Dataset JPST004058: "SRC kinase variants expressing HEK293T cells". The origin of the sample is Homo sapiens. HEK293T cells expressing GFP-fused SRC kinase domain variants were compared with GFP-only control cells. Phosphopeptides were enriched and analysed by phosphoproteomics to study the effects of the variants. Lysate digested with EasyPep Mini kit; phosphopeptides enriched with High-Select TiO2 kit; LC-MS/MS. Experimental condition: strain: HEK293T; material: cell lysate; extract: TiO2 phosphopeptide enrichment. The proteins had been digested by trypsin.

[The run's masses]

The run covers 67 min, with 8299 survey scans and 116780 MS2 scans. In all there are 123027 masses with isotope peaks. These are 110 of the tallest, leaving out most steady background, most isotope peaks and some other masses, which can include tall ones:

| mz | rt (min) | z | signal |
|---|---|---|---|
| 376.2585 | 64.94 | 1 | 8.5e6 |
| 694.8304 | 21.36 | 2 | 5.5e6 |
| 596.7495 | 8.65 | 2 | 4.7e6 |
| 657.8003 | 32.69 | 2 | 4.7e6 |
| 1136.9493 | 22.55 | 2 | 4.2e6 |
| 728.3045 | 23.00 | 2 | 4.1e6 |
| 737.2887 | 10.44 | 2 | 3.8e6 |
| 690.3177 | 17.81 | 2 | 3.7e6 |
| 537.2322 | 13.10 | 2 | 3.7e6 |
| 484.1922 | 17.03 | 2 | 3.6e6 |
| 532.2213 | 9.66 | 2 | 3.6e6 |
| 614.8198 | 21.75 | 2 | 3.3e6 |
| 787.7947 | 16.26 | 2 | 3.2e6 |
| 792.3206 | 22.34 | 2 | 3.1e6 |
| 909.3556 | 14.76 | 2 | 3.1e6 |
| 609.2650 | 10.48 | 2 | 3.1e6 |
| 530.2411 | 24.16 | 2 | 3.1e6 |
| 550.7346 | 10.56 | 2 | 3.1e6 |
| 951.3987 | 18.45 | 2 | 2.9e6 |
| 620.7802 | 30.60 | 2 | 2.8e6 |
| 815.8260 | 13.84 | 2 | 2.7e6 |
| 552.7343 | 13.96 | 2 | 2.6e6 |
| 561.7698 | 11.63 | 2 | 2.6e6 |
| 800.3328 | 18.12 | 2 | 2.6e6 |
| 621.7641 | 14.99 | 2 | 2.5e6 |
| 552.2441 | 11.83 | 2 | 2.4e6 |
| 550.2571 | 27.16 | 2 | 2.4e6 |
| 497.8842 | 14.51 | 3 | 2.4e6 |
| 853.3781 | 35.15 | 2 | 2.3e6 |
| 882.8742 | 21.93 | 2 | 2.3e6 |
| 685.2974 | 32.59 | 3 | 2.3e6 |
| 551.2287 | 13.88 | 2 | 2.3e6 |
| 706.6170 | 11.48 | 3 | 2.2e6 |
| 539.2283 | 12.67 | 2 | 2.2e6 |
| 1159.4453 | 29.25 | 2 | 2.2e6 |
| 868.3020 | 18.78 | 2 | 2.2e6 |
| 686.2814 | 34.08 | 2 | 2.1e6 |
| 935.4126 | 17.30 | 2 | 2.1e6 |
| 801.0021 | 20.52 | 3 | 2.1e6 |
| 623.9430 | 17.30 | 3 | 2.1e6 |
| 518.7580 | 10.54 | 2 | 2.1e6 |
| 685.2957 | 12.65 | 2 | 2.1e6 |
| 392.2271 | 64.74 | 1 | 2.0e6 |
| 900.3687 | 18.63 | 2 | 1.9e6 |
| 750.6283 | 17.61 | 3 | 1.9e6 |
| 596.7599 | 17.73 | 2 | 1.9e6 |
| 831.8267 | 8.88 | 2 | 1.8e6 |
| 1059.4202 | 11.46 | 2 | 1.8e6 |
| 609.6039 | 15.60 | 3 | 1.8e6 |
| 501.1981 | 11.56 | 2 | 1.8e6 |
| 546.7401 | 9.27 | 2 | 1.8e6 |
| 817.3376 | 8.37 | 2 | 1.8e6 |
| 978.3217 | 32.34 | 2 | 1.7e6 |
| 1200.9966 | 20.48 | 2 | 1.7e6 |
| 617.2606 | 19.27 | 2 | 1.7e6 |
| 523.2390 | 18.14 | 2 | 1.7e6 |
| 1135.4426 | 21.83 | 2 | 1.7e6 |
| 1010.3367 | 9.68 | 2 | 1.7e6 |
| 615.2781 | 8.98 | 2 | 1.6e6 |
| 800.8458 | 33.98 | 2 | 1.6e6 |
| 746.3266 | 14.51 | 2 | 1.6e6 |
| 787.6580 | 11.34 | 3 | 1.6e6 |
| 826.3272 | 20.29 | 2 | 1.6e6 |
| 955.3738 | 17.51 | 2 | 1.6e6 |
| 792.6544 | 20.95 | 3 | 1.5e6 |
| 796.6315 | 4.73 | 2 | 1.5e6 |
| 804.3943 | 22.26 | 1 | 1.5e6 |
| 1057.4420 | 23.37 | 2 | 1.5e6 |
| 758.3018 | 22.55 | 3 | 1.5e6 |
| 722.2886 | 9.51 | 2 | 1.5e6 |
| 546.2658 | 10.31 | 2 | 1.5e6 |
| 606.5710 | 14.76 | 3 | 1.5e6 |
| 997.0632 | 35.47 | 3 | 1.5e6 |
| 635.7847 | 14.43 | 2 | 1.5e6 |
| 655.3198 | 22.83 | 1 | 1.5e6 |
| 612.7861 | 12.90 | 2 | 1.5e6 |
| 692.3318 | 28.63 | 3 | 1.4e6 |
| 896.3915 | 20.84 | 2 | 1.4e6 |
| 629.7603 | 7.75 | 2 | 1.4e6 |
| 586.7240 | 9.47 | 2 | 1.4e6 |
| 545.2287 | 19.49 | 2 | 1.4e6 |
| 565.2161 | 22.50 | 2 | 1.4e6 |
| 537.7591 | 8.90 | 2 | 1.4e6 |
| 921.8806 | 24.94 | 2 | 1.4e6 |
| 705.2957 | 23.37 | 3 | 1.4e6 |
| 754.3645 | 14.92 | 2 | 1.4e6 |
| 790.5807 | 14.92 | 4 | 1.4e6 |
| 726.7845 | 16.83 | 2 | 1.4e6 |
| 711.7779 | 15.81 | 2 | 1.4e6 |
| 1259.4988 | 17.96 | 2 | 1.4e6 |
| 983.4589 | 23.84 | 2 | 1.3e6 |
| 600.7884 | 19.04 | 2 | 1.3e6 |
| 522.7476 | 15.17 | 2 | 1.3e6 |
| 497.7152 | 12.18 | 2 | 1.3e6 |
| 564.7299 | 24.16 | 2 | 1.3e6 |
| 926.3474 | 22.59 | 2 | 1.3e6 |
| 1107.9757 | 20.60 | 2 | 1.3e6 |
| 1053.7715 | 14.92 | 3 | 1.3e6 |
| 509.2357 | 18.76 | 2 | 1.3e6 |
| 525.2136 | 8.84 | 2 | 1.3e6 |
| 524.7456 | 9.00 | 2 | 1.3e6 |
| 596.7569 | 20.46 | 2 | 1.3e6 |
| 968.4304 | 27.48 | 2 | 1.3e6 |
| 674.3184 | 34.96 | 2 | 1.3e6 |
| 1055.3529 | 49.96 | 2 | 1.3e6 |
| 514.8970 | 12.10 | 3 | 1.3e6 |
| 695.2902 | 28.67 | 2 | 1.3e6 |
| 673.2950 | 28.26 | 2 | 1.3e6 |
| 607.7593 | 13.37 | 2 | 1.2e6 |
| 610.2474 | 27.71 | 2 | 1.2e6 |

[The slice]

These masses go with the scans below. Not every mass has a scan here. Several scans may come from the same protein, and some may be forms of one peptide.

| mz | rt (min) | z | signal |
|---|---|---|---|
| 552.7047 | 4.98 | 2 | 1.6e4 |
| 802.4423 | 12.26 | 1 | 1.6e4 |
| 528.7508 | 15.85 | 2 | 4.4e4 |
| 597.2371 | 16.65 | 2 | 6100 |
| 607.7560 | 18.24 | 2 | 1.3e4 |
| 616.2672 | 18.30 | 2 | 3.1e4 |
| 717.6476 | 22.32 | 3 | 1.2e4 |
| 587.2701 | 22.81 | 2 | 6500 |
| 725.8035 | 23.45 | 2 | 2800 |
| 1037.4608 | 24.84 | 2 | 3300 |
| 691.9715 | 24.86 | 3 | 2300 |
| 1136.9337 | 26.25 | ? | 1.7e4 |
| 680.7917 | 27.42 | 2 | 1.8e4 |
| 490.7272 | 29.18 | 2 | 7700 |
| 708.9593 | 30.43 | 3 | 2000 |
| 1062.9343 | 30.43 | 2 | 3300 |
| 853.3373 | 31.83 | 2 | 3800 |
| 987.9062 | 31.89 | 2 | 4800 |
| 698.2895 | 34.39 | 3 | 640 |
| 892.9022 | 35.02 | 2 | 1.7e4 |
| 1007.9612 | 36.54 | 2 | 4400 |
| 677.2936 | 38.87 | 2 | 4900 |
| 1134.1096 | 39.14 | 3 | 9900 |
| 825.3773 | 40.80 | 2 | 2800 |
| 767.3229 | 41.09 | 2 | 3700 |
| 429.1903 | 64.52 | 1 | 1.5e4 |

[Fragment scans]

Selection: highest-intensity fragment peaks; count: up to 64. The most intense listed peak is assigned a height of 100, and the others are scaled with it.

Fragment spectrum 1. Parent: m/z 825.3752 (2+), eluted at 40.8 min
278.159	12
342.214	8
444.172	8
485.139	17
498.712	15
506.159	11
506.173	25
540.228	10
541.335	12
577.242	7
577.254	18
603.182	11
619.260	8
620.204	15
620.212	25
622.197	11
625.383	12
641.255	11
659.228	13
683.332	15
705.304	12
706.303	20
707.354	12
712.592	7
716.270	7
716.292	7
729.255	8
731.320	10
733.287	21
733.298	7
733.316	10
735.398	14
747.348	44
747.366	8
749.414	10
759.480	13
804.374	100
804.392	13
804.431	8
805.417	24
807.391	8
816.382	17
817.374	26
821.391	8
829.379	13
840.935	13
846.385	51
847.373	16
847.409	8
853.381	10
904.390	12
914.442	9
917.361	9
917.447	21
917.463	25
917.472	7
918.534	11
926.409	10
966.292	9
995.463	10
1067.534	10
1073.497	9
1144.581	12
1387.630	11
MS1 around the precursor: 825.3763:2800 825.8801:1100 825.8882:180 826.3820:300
Candidate sequences:
1) YVY(+79.97)NIIGGLDEEGK | 85%
2) Y(+79.97)VYNIIGGLDEEGK | 10%
Too few site-determining ions to place the modification firmly.
Annotation, assuming the first: b3 (506.17) | y5 (577.24) | b4-NH3 (603.18) | b4 (620.21) | a5 (705.30) | b5-NH3 (716.27) | b5 (733.30) | y7 (747.35) | y8 (804.37) | p-H2O^2 (816.38) | b6 (846.39) | y9 (917.46) | b9 (1073.50) | y11 (1144.58) | y12 (1387.63)

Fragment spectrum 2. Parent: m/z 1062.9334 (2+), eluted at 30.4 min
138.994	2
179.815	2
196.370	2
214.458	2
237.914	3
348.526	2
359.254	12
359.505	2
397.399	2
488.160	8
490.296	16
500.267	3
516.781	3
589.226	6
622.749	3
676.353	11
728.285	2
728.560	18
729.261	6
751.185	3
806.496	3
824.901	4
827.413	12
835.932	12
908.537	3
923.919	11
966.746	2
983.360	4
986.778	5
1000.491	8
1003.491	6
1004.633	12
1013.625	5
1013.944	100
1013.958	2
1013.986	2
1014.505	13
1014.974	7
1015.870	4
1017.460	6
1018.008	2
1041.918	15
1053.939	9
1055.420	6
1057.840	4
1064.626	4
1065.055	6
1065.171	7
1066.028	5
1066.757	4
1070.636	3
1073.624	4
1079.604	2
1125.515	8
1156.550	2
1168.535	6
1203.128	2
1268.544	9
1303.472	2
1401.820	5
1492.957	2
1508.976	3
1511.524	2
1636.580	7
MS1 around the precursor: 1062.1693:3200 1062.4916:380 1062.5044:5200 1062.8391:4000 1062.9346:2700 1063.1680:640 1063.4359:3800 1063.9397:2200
Candidate sequences:
1) Y(+79.97)MLTHQELAS(+79.97)DGEIETK | 90%
Annotation: b3 (488.16) | y4 (490.30) | y6 (676.35) | b7 (983.36) | p-H3PO4^2 (1013.94) | p-H2O^2 (1053.94)

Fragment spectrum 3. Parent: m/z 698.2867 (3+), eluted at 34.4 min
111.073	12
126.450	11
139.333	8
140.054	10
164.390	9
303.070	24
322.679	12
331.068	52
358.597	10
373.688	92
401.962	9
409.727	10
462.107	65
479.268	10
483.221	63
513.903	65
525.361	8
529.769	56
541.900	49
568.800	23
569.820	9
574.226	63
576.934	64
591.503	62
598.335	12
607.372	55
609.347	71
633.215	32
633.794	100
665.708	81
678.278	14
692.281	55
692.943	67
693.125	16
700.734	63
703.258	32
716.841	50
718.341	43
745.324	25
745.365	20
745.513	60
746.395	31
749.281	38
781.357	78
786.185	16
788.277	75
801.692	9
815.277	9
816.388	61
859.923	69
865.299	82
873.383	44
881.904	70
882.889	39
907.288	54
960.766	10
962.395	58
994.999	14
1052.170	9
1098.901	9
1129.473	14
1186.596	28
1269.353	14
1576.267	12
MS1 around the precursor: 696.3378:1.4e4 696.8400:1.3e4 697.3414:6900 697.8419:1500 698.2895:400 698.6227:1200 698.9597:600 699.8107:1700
Candidate sequences:
1) SY(+79.97)MAQMDQELAHTC(+57.02)ISK | 90%
Annotation: a2 (303.07) | b2 (331.07) | b3 (462.11) | y9^2 (529.77) | p-H2O^3 (692.28) | y12^2 (716.84) | y6 (745.37) | y7 (816.39) | b14-NH3^2 (865.30) | y15-NH3^2 (873.38) | y15^2 (881.90) | b7 (907.29) | y10 (1186.60)

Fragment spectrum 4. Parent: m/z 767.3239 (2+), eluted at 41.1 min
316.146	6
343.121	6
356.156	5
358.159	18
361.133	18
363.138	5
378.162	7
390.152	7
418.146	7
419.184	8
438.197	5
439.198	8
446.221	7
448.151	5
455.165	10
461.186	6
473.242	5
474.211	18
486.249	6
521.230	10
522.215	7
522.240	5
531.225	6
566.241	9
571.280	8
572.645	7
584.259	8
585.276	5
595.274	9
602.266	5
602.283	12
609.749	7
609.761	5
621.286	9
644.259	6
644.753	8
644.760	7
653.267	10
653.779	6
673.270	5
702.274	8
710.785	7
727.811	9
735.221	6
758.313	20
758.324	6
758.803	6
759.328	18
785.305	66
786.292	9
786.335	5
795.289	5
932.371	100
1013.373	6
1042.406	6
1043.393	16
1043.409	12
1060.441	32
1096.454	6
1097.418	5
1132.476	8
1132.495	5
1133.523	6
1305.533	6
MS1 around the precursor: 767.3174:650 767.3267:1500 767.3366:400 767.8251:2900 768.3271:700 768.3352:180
Candidate sequences:
1) LDSSAQFGYY(+79.97)FR | 50%
2) LDSSAQFGY(+79.97)YFR | 45%
Too few site-determining ions to place the modification firmly.
Annotation, assuming the first: b3 (316.15) | b5 (474.21) | y8^2 (566.24) | b6-H2O (584.26) | b6 (602.28) | y9^2 (609.75) | y10-H2O^2 (644.26) | y10-NH3^2 (644.75) | y10-H2O^2+i (644.76) | y10^2 (653.27) | y11-NH3^2 (702.27) | y11^2 (710.79) | p-H2O^2 (758.32) | p-NH3^2 (758.80) | y5 (785.31) | y6 (932.37) | y7-NH3 (1043.41) | y7 (1060.44) | y10 (1305.53)

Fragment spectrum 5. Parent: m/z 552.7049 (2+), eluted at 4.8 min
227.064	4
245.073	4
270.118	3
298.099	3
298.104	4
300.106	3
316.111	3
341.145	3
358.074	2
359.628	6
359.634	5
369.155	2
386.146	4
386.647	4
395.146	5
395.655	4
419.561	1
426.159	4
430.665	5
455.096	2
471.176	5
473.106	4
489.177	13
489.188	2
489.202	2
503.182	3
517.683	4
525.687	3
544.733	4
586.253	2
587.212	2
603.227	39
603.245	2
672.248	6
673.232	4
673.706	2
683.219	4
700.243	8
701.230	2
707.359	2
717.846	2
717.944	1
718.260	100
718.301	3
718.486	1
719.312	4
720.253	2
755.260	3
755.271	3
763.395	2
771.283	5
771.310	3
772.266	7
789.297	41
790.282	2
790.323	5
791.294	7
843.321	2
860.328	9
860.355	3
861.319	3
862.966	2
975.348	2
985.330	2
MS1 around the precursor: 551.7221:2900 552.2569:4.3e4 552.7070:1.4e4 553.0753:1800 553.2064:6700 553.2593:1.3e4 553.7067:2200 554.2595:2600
Candidate sequences: not identified

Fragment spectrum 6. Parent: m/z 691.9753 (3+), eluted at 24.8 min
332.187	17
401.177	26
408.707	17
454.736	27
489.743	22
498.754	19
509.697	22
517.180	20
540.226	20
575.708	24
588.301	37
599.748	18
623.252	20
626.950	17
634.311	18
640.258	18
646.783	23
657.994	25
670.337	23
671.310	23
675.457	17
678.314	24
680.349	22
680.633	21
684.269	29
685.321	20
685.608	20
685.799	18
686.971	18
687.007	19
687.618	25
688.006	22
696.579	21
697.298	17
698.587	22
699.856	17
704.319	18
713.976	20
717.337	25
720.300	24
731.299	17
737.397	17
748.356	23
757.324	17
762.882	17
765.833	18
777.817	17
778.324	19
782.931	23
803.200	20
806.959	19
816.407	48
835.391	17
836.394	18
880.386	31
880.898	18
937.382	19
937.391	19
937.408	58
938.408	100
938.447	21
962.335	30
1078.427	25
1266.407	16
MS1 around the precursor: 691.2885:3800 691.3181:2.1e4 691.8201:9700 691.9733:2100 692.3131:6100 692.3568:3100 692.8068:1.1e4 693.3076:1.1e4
Candidate sequences:
1) SLDVEHTTLY(+79.97)SNNSTANK | 98%
Annotation: y3 (332.19) | b9-H2O^2 (489.74) | b9^2 (498.75) | y6 (634.31) | y11^2 (646.78) | y12^2 (697.30) | y7 (748.36) | y13-NH3^2 (757.32) | y13^2 (765.83) | b13^2 (777.82) | b13^2+i (778.32) | y8 (835.39) | y8+i (836.39) | y16^2 (937.41) | y9 (1078.43)

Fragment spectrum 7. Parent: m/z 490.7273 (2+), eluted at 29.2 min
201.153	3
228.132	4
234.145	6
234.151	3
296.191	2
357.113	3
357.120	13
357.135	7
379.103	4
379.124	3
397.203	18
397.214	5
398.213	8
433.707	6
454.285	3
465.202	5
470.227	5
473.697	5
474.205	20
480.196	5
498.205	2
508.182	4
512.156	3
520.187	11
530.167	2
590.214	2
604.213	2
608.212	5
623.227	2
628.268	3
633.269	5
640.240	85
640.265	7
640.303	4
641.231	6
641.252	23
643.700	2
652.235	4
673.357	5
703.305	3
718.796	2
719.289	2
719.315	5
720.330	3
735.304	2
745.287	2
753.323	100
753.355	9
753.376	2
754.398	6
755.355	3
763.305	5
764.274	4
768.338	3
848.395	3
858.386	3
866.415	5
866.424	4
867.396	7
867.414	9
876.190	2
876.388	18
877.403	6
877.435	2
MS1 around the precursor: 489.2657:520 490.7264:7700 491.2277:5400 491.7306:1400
Candidate sequences:
1) NLLY(+79.97)YSK | 90%
2) NLLYY(+79.97)SK | 10%
Too few site-determining ions to place the modification firmly.
Annotation, assuming the first: b2 (228.13) | y2 (234.15) | int LY(+79.97) (357.12) | y3 (397.20) | y6^2 (433.71) | int LY(+79.97)Y (520.19) | int LLY(+79.97)Y (633.27) | y4 (640.24) | y5-H2O (735.30) | y5 (753.32) | y6-H2O (848.40) | y6 (866.42)

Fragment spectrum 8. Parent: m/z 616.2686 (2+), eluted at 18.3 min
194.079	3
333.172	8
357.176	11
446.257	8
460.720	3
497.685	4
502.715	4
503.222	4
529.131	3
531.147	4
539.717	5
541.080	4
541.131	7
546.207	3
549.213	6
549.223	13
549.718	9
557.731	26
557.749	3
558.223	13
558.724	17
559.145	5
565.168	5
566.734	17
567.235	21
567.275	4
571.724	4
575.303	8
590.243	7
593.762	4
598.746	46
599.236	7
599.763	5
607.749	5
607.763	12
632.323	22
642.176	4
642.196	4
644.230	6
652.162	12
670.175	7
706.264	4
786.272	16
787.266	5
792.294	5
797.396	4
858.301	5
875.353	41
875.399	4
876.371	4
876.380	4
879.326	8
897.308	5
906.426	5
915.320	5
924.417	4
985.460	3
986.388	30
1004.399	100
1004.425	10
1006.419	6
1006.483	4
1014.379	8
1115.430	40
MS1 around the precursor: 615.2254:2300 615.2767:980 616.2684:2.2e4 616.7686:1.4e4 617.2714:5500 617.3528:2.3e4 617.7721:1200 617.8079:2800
Candidate sequences:
1) VQEY(+79.97)GELDAK | 99%
Annotation: y3 (333.17) | b3 (357.18) | y4 (446.26) | y9-H2O^2 (557.73) | y9-NH3^2 (558.22) | y9-NH3^2+i (558.72) | int EY(+79.97)GE (559.15) | y9^2 (566.73) | y9^2+i (567.24) | p-H3PO4^2 (567.28) | y5 (575.30) | p-NH3^2 (607.75) | y6 (632.32) | b6 (786.27) | y7 (875.35) | y8-H2O (986.39) | y8 (1004.40) | b8 (1014.38) | y9-NH3 (1115.43)

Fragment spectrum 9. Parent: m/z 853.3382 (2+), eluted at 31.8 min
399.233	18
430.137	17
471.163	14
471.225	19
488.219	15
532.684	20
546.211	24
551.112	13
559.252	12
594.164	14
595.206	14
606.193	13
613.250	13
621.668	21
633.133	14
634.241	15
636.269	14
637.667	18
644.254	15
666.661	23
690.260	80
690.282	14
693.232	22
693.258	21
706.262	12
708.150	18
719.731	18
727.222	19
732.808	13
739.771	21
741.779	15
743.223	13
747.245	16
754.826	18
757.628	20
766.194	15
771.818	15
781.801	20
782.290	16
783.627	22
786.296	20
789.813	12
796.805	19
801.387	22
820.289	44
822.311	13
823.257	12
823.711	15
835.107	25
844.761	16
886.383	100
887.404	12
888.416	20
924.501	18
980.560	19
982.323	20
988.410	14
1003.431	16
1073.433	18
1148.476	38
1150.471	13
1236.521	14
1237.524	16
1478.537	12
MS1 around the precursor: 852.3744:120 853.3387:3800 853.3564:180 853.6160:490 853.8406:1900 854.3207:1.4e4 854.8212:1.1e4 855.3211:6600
Candidate sequences:
1) GAVY(+79.97)SFDPVGSY(+79.97)QR | 95%
Annotation: int VY(+79.97)S (430.14) | b4 (471.16) | y3 (546.21) | y5 (690.26) | y11^2 (739.77) | b7 (820.29) | y7 (886.38) | b10 (1073.43) | y9 (1148.48) | y11 (1478.54)

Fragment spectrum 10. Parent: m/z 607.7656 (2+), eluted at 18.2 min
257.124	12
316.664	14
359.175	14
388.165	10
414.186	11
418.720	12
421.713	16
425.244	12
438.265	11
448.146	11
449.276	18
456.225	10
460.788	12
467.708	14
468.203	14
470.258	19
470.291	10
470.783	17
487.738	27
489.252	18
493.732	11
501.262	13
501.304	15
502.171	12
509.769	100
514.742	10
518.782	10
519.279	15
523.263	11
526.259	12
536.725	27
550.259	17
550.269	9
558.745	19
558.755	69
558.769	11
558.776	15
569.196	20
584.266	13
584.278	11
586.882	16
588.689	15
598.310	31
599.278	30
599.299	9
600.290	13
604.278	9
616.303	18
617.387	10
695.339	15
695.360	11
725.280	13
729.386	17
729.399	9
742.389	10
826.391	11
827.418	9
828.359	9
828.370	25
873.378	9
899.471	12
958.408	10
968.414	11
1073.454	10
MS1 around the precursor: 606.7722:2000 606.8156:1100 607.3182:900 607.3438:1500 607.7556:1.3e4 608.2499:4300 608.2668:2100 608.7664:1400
Candidate sequences:
1) AANMLQQSGS(+79.97)K | 70%
2) AANMLQQS(+79.97)GSK | 25%
Too few site-determining ions to place the modification firmly.
Annotation, assuming the first: b3 (257.12) | b4 (388.17) | y7^2 (414.19) | y9-H3PO4^2 (487.74) | y10-H3PO4^2 (523.26) | y9^2 (536.73) | p-H3PO4^2 (558.78) | y5-NH3 (569.20) | y6-H3PO4 (616.30) | y7-H3PO4 (729.39) | b8-H2O (826.39) | y8 (958.41)

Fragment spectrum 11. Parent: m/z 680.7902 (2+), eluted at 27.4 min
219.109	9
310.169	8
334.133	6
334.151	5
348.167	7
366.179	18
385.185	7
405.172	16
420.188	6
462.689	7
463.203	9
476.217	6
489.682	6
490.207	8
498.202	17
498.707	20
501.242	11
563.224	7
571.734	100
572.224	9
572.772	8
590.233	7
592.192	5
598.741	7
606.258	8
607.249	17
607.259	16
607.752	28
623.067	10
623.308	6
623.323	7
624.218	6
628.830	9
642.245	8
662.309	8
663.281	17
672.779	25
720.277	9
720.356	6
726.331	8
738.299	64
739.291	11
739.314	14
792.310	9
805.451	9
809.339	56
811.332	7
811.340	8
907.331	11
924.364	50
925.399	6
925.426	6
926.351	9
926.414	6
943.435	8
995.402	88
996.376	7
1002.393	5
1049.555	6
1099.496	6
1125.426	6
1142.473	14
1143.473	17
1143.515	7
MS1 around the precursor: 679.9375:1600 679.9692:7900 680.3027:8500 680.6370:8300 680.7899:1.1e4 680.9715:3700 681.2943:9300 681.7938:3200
Candidate sequences:
1) FAFADAPNHY(+79.97)K | 99%
Annotation: b2 (219.11) | b3-H2O (348.17) | b3 (366.18) | y6^2 (405.17) | y7^2 (462.69) | y8^2 (498.20) | y8^2+i (498.71) | y9-NH3^2 (563.22) | y9^2 (571.73) | int PNHY(+79.97) (592.19) | b10-H2O^2 (598.74) | y10^2 (607.26) | y4-NH3 (624.22) | y5 (738.30) | y6-NH3 (792.31) | y6 (809.34) | y7-NH3 (907.33) | y7 (924.36) | y8 (995.40) | y9 (1142.47) | y9+i (1143.47)

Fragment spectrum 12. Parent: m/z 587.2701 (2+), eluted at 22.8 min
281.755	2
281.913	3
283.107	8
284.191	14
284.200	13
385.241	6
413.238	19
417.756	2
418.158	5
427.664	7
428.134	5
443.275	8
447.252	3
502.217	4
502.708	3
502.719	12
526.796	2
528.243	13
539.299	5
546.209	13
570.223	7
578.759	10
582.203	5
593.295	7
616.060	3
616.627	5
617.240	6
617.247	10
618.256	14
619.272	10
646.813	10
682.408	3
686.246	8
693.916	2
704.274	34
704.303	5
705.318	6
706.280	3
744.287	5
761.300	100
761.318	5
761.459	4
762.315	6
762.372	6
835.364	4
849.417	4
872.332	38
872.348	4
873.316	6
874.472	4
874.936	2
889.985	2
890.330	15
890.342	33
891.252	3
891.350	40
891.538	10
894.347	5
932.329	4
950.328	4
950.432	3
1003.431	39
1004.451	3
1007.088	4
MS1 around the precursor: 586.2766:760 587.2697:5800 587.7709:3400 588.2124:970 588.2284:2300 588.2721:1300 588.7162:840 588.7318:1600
Candidate sequences:
1) GLIEGSAQY(+79.97)R | 99%
Annotation: b3 (284.20) | b4 (413.24) | y8^2 (502.22) | y3 (546.21) | p-NH3^2 (578.76) | y4 (617.25) | y5 (704.27) | y6 (761.30) | y7-H2O (872.33) | y7-NH3 (873.32) | y7 (890.34) | y8 (1003.43)

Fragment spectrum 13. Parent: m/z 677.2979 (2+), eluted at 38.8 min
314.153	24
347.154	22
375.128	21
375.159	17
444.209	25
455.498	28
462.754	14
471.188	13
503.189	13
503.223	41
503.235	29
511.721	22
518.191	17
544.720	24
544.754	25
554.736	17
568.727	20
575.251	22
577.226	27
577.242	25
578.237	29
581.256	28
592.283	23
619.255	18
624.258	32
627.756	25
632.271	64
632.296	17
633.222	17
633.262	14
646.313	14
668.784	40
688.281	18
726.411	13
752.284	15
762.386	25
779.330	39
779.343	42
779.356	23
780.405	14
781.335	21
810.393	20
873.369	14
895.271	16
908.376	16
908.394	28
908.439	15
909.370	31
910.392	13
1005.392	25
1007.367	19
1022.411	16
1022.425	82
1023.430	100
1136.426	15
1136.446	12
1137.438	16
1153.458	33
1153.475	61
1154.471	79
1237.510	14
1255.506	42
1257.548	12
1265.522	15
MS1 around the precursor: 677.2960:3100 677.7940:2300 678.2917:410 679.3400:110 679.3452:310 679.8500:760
Candidate sequences:
1) VTMNEFEY(+79.97)LK | 99%
Annotation: b3-H2O (314.15) | y3 (503.22) | y7^2 (511.72) | y8-NH3^2 (568.73) | b5 (575.25) | y8^2 (577.24) | y9-NH3^2 (619.26) | y9^2 (627.76) | y4 (632.27) | p-NH3^2 (668.78) | y5 (779.34) | y6 (908.38) | y7-NH3 (1005.39) | y7 (1022.43) | y7+i (1023.43) | y8-NH3 (1136.45) | y8 (1153.46)

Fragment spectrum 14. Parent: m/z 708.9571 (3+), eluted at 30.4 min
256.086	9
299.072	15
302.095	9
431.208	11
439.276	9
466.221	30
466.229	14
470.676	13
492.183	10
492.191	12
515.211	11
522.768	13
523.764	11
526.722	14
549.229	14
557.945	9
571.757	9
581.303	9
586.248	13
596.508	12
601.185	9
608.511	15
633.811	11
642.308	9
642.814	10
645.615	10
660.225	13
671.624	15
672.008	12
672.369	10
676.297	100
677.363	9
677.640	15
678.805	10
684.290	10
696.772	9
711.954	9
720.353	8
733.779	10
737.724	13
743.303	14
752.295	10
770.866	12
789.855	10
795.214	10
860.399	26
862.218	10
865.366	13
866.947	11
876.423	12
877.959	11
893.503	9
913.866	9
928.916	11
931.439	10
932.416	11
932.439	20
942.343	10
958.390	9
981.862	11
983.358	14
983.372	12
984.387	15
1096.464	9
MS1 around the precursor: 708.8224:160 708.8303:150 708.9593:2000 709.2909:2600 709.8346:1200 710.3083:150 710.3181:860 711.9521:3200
Candidate sequences:
1) YMLT(+79.97)HQELAS(+79.97)DGEIETK | 35%
2) Y(+79.97)MLTHQELAS(+79.97)DGEIETK | 35%
3) Y(+79.97)MLTHQELASDGEIET(+79.97)K | 10%
4) YMLT(+79.97)HQELASDGEIET(+79.97)K | 5%
Too few site-determining ions to place the modification firmly.
Annotation, assuming the first: y9-H3PO4^2 (466.22) | b7^2 (492.19) | y9^2 (515.21) | y10-H3PO4^2 (522.77) | y10^2 (571.76) | p-H3PO4^3 (676.30) | y8-H3PO4 (860.40) | y9-H3PO4 (931.44) | y16-H3PO4^2 (932.42) | y8 (958.39) | b7 (983.37) | b8 (1096.46)

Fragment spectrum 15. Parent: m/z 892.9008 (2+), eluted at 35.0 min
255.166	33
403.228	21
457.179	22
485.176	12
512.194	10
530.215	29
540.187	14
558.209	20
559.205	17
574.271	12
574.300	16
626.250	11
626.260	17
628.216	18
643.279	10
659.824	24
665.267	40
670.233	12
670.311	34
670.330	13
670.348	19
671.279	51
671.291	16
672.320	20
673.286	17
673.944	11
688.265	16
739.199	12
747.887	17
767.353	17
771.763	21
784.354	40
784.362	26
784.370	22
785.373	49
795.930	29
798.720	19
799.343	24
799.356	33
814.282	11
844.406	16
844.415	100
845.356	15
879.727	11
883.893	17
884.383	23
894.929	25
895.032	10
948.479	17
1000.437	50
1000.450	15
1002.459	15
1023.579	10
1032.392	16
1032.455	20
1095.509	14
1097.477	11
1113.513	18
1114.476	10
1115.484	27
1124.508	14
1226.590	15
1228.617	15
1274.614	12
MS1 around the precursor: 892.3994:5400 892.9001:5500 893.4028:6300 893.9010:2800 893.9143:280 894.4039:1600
Candidate sequences:
1) S(+79.97)VYQLLSENPPDGER at M+1 | 75%
Annotation: b4-H2O (540.19) | a5 (643.28) | y6 (670.31) | b5 (671.28) | b6 (784.36) | b8 (1000.44) | y10-H2O (1095.51) | y10 (1113.51) | b9 (1114.48) | b9+i (1115.48) | y11 (1226.59)

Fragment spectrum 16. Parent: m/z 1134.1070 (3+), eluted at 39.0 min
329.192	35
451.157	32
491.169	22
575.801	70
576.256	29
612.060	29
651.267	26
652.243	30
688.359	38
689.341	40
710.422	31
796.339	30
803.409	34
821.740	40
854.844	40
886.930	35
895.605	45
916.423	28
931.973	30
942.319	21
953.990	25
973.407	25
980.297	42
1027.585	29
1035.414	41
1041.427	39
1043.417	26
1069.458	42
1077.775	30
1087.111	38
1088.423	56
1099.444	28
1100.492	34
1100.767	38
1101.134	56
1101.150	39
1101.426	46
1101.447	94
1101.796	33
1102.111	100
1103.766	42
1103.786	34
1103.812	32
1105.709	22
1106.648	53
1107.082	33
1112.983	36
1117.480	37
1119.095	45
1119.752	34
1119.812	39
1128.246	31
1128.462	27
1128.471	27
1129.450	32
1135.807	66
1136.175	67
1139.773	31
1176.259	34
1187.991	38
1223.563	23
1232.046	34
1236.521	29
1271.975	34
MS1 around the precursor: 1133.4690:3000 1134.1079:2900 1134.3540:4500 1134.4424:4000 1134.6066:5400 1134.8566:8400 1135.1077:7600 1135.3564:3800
Candidate sequences: no confident match

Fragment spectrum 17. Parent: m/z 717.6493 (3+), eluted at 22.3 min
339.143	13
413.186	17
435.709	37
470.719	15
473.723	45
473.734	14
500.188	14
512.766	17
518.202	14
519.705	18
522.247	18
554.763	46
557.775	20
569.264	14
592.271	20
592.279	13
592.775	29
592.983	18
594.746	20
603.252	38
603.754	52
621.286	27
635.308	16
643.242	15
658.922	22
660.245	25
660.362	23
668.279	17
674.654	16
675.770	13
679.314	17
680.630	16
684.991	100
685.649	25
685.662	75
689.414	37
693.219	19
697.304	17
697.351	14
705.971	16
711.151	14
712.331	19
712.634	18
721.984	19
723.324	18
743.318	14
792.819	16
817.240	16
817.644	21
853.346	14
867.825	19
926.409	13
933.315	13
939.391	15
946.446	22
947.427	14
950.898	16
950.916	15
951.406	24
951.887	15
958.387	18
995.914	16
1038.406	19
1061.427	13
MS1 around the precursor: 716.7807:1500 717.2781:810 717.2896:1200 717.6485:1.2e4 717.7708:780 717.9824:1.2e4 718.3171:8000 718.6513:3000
Candidate sequences:
1) IHGSGHVEEPAS(+79.97)PLAAY(+79.97)QK | 90%
Annotation: int HGSG (339.14) | y7^2 (435.71) | b9^2 (473.72) | y3-H2O (500.19) | y3 (518.20) | b10^2 (522.25) | b11^2 (557.78) | b12-H3PO4^2 (592.28) | y10-NH3^2 (594.75) | y10^2 (603.25) | y10^2+i (603.75) | y5-NH3 (643.24) | p-H3PO4^3 (684.99) | b14-H3PO4^2 (697.35) | b9 (946.45) | y17^2 (950.90) | y17^2+i (951.41)

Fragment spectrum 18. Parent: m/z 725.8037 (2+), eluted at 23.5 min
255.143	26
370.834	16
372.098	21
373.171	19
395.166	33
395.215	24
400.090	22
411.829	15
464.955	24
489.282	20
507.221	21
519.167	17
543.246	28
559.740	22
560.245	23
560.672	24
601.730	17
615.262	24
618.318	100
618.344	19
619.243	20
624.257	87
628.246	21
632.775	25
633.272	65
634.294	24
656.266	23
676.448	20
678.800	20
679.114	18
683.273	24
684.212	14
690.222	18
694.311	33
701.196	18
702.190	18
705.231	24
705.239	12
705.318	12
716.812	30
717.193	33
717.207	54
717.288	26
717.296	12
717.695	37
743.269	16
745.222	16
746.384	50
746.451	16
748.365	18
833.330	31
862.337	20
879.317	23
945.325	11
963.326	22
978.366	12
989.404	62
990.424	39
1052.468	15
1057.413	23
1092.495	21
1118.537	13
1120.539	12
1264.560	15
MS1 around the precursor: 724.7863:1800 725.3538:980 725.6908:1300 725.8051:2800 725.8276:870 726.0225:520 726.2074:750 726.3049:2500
Candidate sequences:
1) ADFQY(+79.97)QESNLR | 99%
Annotation: y4 (489.28) | int FQY(+79.97) (519.17) | y5 (618.32) | y9-NH3^2 (624.26) | y9^2 (632.78) | b5 (705.23) | p-H2O^2 (716.81) | p-NH3^2 (717.29) | y6 (746.38) | b7-NH3 (945.33) | y7 (989.40) | y9 (1264.56)

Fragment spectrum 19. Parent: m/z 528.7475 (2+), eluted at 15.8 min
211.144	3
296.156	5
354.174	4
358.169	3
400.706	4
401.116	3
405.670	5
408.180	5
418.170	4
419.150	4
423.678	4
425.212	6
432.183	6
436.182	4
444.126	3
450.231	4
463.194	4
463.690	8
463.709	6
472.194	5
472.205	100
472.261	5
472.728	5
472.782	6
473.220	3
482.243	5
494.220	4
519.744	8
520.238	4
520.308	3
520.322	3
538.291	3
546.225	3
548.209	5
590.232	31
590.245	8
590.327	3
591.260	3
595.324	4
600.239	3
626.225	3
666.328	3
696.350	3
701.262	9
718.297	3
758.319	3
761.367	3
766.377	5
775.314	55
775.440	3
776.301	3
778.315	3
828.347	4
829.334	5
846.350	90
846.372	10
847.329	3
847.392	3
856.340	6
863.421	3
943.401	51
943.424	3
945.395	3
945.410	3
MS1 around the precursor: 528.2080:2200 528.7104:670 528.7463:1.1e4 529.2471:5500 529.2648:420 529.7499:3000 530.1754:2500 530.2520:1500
Candidate sequences:
1) LPAGQATY(+79.97)R | 99%
Annotation: b2 (211.14) | int PAGQ (354.17) | int GQAT (358.17) | y7^2 (423.68) | int PAGQA (425.21) | b5-NH3 (450.23) | y8-H2O^2 (463.19) | y8-NH3^2 (463.69) | y8^2 (472.21) | p-H2O^2 (519.74) | p-NH3^2 (520.24) | y4 (590.23) | y5-NH3 (701.26) | y5 (718.30) | y6 (775.31) | y7 (846.35) | y8 (943.40)

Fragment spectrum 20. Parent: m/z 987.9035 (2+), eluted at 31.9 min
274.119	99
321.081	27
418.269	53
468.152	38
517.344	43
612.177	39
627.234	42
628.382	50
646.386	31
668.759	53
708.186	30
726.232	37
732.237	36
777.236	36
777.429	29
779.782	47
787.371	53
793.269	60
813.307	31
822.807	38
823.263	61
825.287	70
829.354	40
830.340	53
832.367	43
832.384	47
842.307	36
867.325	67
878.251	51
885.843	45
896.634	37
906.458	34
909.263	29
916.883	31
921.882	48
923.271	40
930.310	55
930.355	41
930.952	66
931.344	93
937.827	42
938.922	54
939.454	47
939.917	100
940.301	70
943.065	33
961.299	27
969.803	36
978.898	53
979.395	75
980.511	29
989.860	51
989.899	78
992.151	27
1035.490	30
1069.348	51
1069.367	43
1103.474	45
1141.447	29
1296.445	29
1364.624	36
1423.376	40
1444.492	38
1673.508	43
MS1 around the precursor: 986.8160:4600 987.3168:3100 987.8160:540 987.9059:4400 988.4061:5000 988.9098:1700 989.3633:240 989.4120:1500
Candidate sequences:
1) SGS(+79.97)PSDNSGAEEMEVSLAK | 50%
2) S(+79.97)GSPSDNSGAEEMEVSLAK | 45%
Too few site-determining ions to place the modification firmly.
Annotation, assuming the first: y4 (418.27) | y5 (517.34) | b7-H3PO4 (627.23) | y6 (646.39) | b7-NH3 (708.19) | y7 (777.43) | y16^2 (832.38) | y8 (906.46) | b10-NH3 (923.27) | p-H3PO4^2 (938.92) | b10 (940.30) | p-H2O^2 (978.90) | p-NH3^2 (979.40) | y9 (1035.49) | b11 (1069.35) | y13 (1364.62)

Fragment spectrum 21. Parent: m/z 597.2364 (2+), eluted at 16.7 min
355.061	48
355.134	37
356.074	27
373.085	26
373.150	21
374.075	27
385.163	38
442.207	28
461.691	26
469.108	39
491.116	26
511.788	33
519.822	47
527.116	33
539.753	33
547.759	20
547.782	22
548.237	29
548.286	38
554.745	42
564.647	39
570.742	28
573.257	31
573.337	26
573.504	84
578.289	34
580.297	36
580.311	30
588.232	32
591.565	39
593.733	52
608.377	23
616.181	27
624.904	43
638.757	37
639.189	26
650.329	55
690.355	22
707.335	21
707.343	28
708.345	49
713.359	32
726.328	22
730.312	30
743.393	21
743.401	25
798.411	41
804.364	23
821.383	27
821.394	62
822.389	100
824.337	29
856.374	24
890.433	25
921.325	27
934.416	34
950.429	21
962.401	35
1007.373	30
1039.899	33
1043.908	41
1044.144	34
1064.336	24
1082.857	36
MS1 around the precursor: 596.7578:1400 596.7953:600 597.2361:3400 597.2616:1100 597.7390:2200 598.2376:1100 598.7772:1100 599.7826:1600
Candidate sequences:
1) Y(+79.97)ENGAFQER | 99%
Annotation: b2 (373.09) | b3-H2O (469.11) | b4-NH3 (527.12) | p-H3PO4^2 (548.24) | p-H2O^2 (588.23) | y5 (650.33) | y6 (707.34) | y7-NH3 (804.36) | y7 (821.39) | y8 (950.43)

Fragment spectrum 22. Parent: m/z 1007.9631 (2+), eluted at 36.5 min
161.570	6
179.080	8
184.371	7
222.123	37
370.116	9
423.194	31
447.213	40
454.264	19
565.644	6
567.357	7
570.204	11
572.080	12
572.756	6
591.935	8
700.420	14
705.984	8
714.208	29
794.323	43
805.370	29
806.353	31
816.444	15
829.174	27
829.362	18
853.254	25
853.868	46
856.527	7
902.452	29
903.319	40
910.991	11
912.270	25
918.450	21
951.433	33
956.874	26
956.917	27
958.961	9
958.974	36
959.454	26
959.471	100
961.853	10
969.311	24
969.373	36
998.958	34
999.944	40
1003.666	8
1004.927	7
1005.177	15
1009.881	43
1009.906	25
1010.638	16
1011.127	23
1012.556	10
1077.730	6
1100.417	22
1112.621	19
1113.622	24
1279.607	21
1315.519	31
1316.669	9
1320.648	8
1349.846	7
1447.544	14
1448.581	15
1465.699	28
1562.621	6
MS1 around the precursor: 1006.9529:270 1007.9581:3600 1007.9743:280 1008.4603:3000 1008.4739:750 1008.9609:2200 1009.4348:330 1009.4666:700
Candidate sequences:
1) IKT(+79.97)EPSS(+79.97)PLSDPSDIIR | 65%
2) IKT(+79.97)EPS(+79.97)SPLSDPSDIIR | 20%
Too few site-determining ions to place the modification firmly.
Annotation, assuming the first: b3 (423.19) | b4-H3PO4 (454.26) | y8 (902.45) | b7 (903.32) | y16^2 (951.43) | p-H3PO4^2 (958.97) | p-H2O^2 (998.96) | y11 (1279.61) | b11 (1315.52)

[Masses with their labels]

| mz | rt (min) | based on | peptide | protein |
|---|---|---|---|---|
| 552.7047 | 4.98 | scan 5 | unlabelled | - |
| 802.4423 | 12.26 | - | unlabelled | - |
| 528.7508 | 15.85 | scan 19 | LPAGQATY(+79.97)R | KAT14 |
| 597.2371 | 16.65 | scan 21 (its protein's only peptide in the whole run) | Y(+79.97)ENGAFQER | DTYMK (rests on one peptide) |
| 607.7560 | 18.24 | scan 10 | AANMLQQSGS(+79.97)K (site uncertain) | RECQL |
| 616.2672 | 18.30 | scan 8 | VQEY(+79.97)GELDAK | SDAD1 |
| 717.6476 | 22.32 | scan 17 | IHGSGHVEEPAS(+79.97)PLAAY(+79.97)QK | ANK3 |
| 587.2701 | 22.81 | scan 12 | GLIEGSAQY(+79.97)R | ECD |
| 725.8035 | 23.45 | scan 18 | ADFQY(+79.97)QESNLR | FAM76B |
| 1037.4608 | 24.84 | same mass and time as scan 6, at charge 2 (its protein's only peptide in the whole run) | SLDVEHTTLY(+79.97)SNNSTANK | KANSL1 (rests on one peptide) |
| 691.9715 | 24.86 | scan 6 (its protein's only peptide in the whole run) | SLDVEHTTLY(+79.97)SNNSTANK | KANSL1 (rests on one peptide) |
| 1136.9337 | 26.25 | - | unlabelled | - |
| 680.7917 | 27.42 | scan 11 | FAFADAPNHY(+79.97)K | TBC1D22A |
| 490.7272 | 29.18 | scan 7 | NLLY(+79.97)YSK (site uncertain) | ZBTB21 |
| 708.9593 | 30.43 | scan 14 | YMLT(+79.97)HQELAS(+79.97)DGEIETK (site uncertain) | KIF23 |
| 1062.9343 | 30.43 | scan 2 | Y(+79.97)MLTHQELAS(+79.97)DGEIETK | KIF23 |
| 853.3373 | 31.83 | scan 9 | GAVY(+79.97)SFDPVGSY(+79.97)QR | PSMB1 |
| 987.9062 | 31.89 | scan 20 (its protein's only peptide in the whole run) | SGS(+79.97)PSDNSGAEEMEVSLAK (site uncertain) | AKT1 (rests on one peptide) |
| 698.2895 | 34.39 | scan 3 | SY(+79.97)MAQMDQELAHTC(+57.02)ISK | ECD |
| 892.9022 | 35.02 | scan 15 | S(+79.97)VYQLLSENPPDGER at M+1 (uncertain) | THOC1, if the peptide is right |
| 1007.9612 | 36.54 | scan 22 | IKT(+79.97)EPSS(+79.97)PLSDPSDIIR (site uncertain) | ZBTB21 |
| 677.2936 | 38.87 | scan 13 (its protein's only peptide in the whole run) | VTMNEFEY(+79.97)LK | AKT1 (rests on one peptide) |
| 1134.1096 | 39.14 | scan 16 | unlabelled | - |
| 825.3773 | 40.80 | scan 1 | YVY(+79.97)NIIGGLDEEGK (site uncertain) | PSMB1 |
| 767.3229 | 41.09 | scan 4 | LDSSAQFGYY(+79.97)FR (site uncertain) | MSH2 |
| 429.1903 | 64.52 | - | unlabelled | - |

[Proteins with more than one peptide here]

- Scans 1 and 9: 2 peptides of Proteasome subunit beta type-1 (PSMB1, P20618). These scans cover residues 133-160 of its 241 residues.
- Scans 3 and 12: 2 peptides of Protein ecdysoneless homolog (ECD, O95905). These scans cover residues 348-357 and 544-560 of its 644 residues.
- Scans 7 and 22: 2 peptides of Zinc finger and BTB domain-containing protein 21 (ZBTB21, Q9ULJ3). These scans cover residues 306-312 and 429-445 of its 1066 residues.
- Scans 13 and 20: 2 peptides of RAC-alpha serine/threonine-protein kinase (AKT1, P31749). These scans cover residues 122-140 and 145-154 of its 480 residues.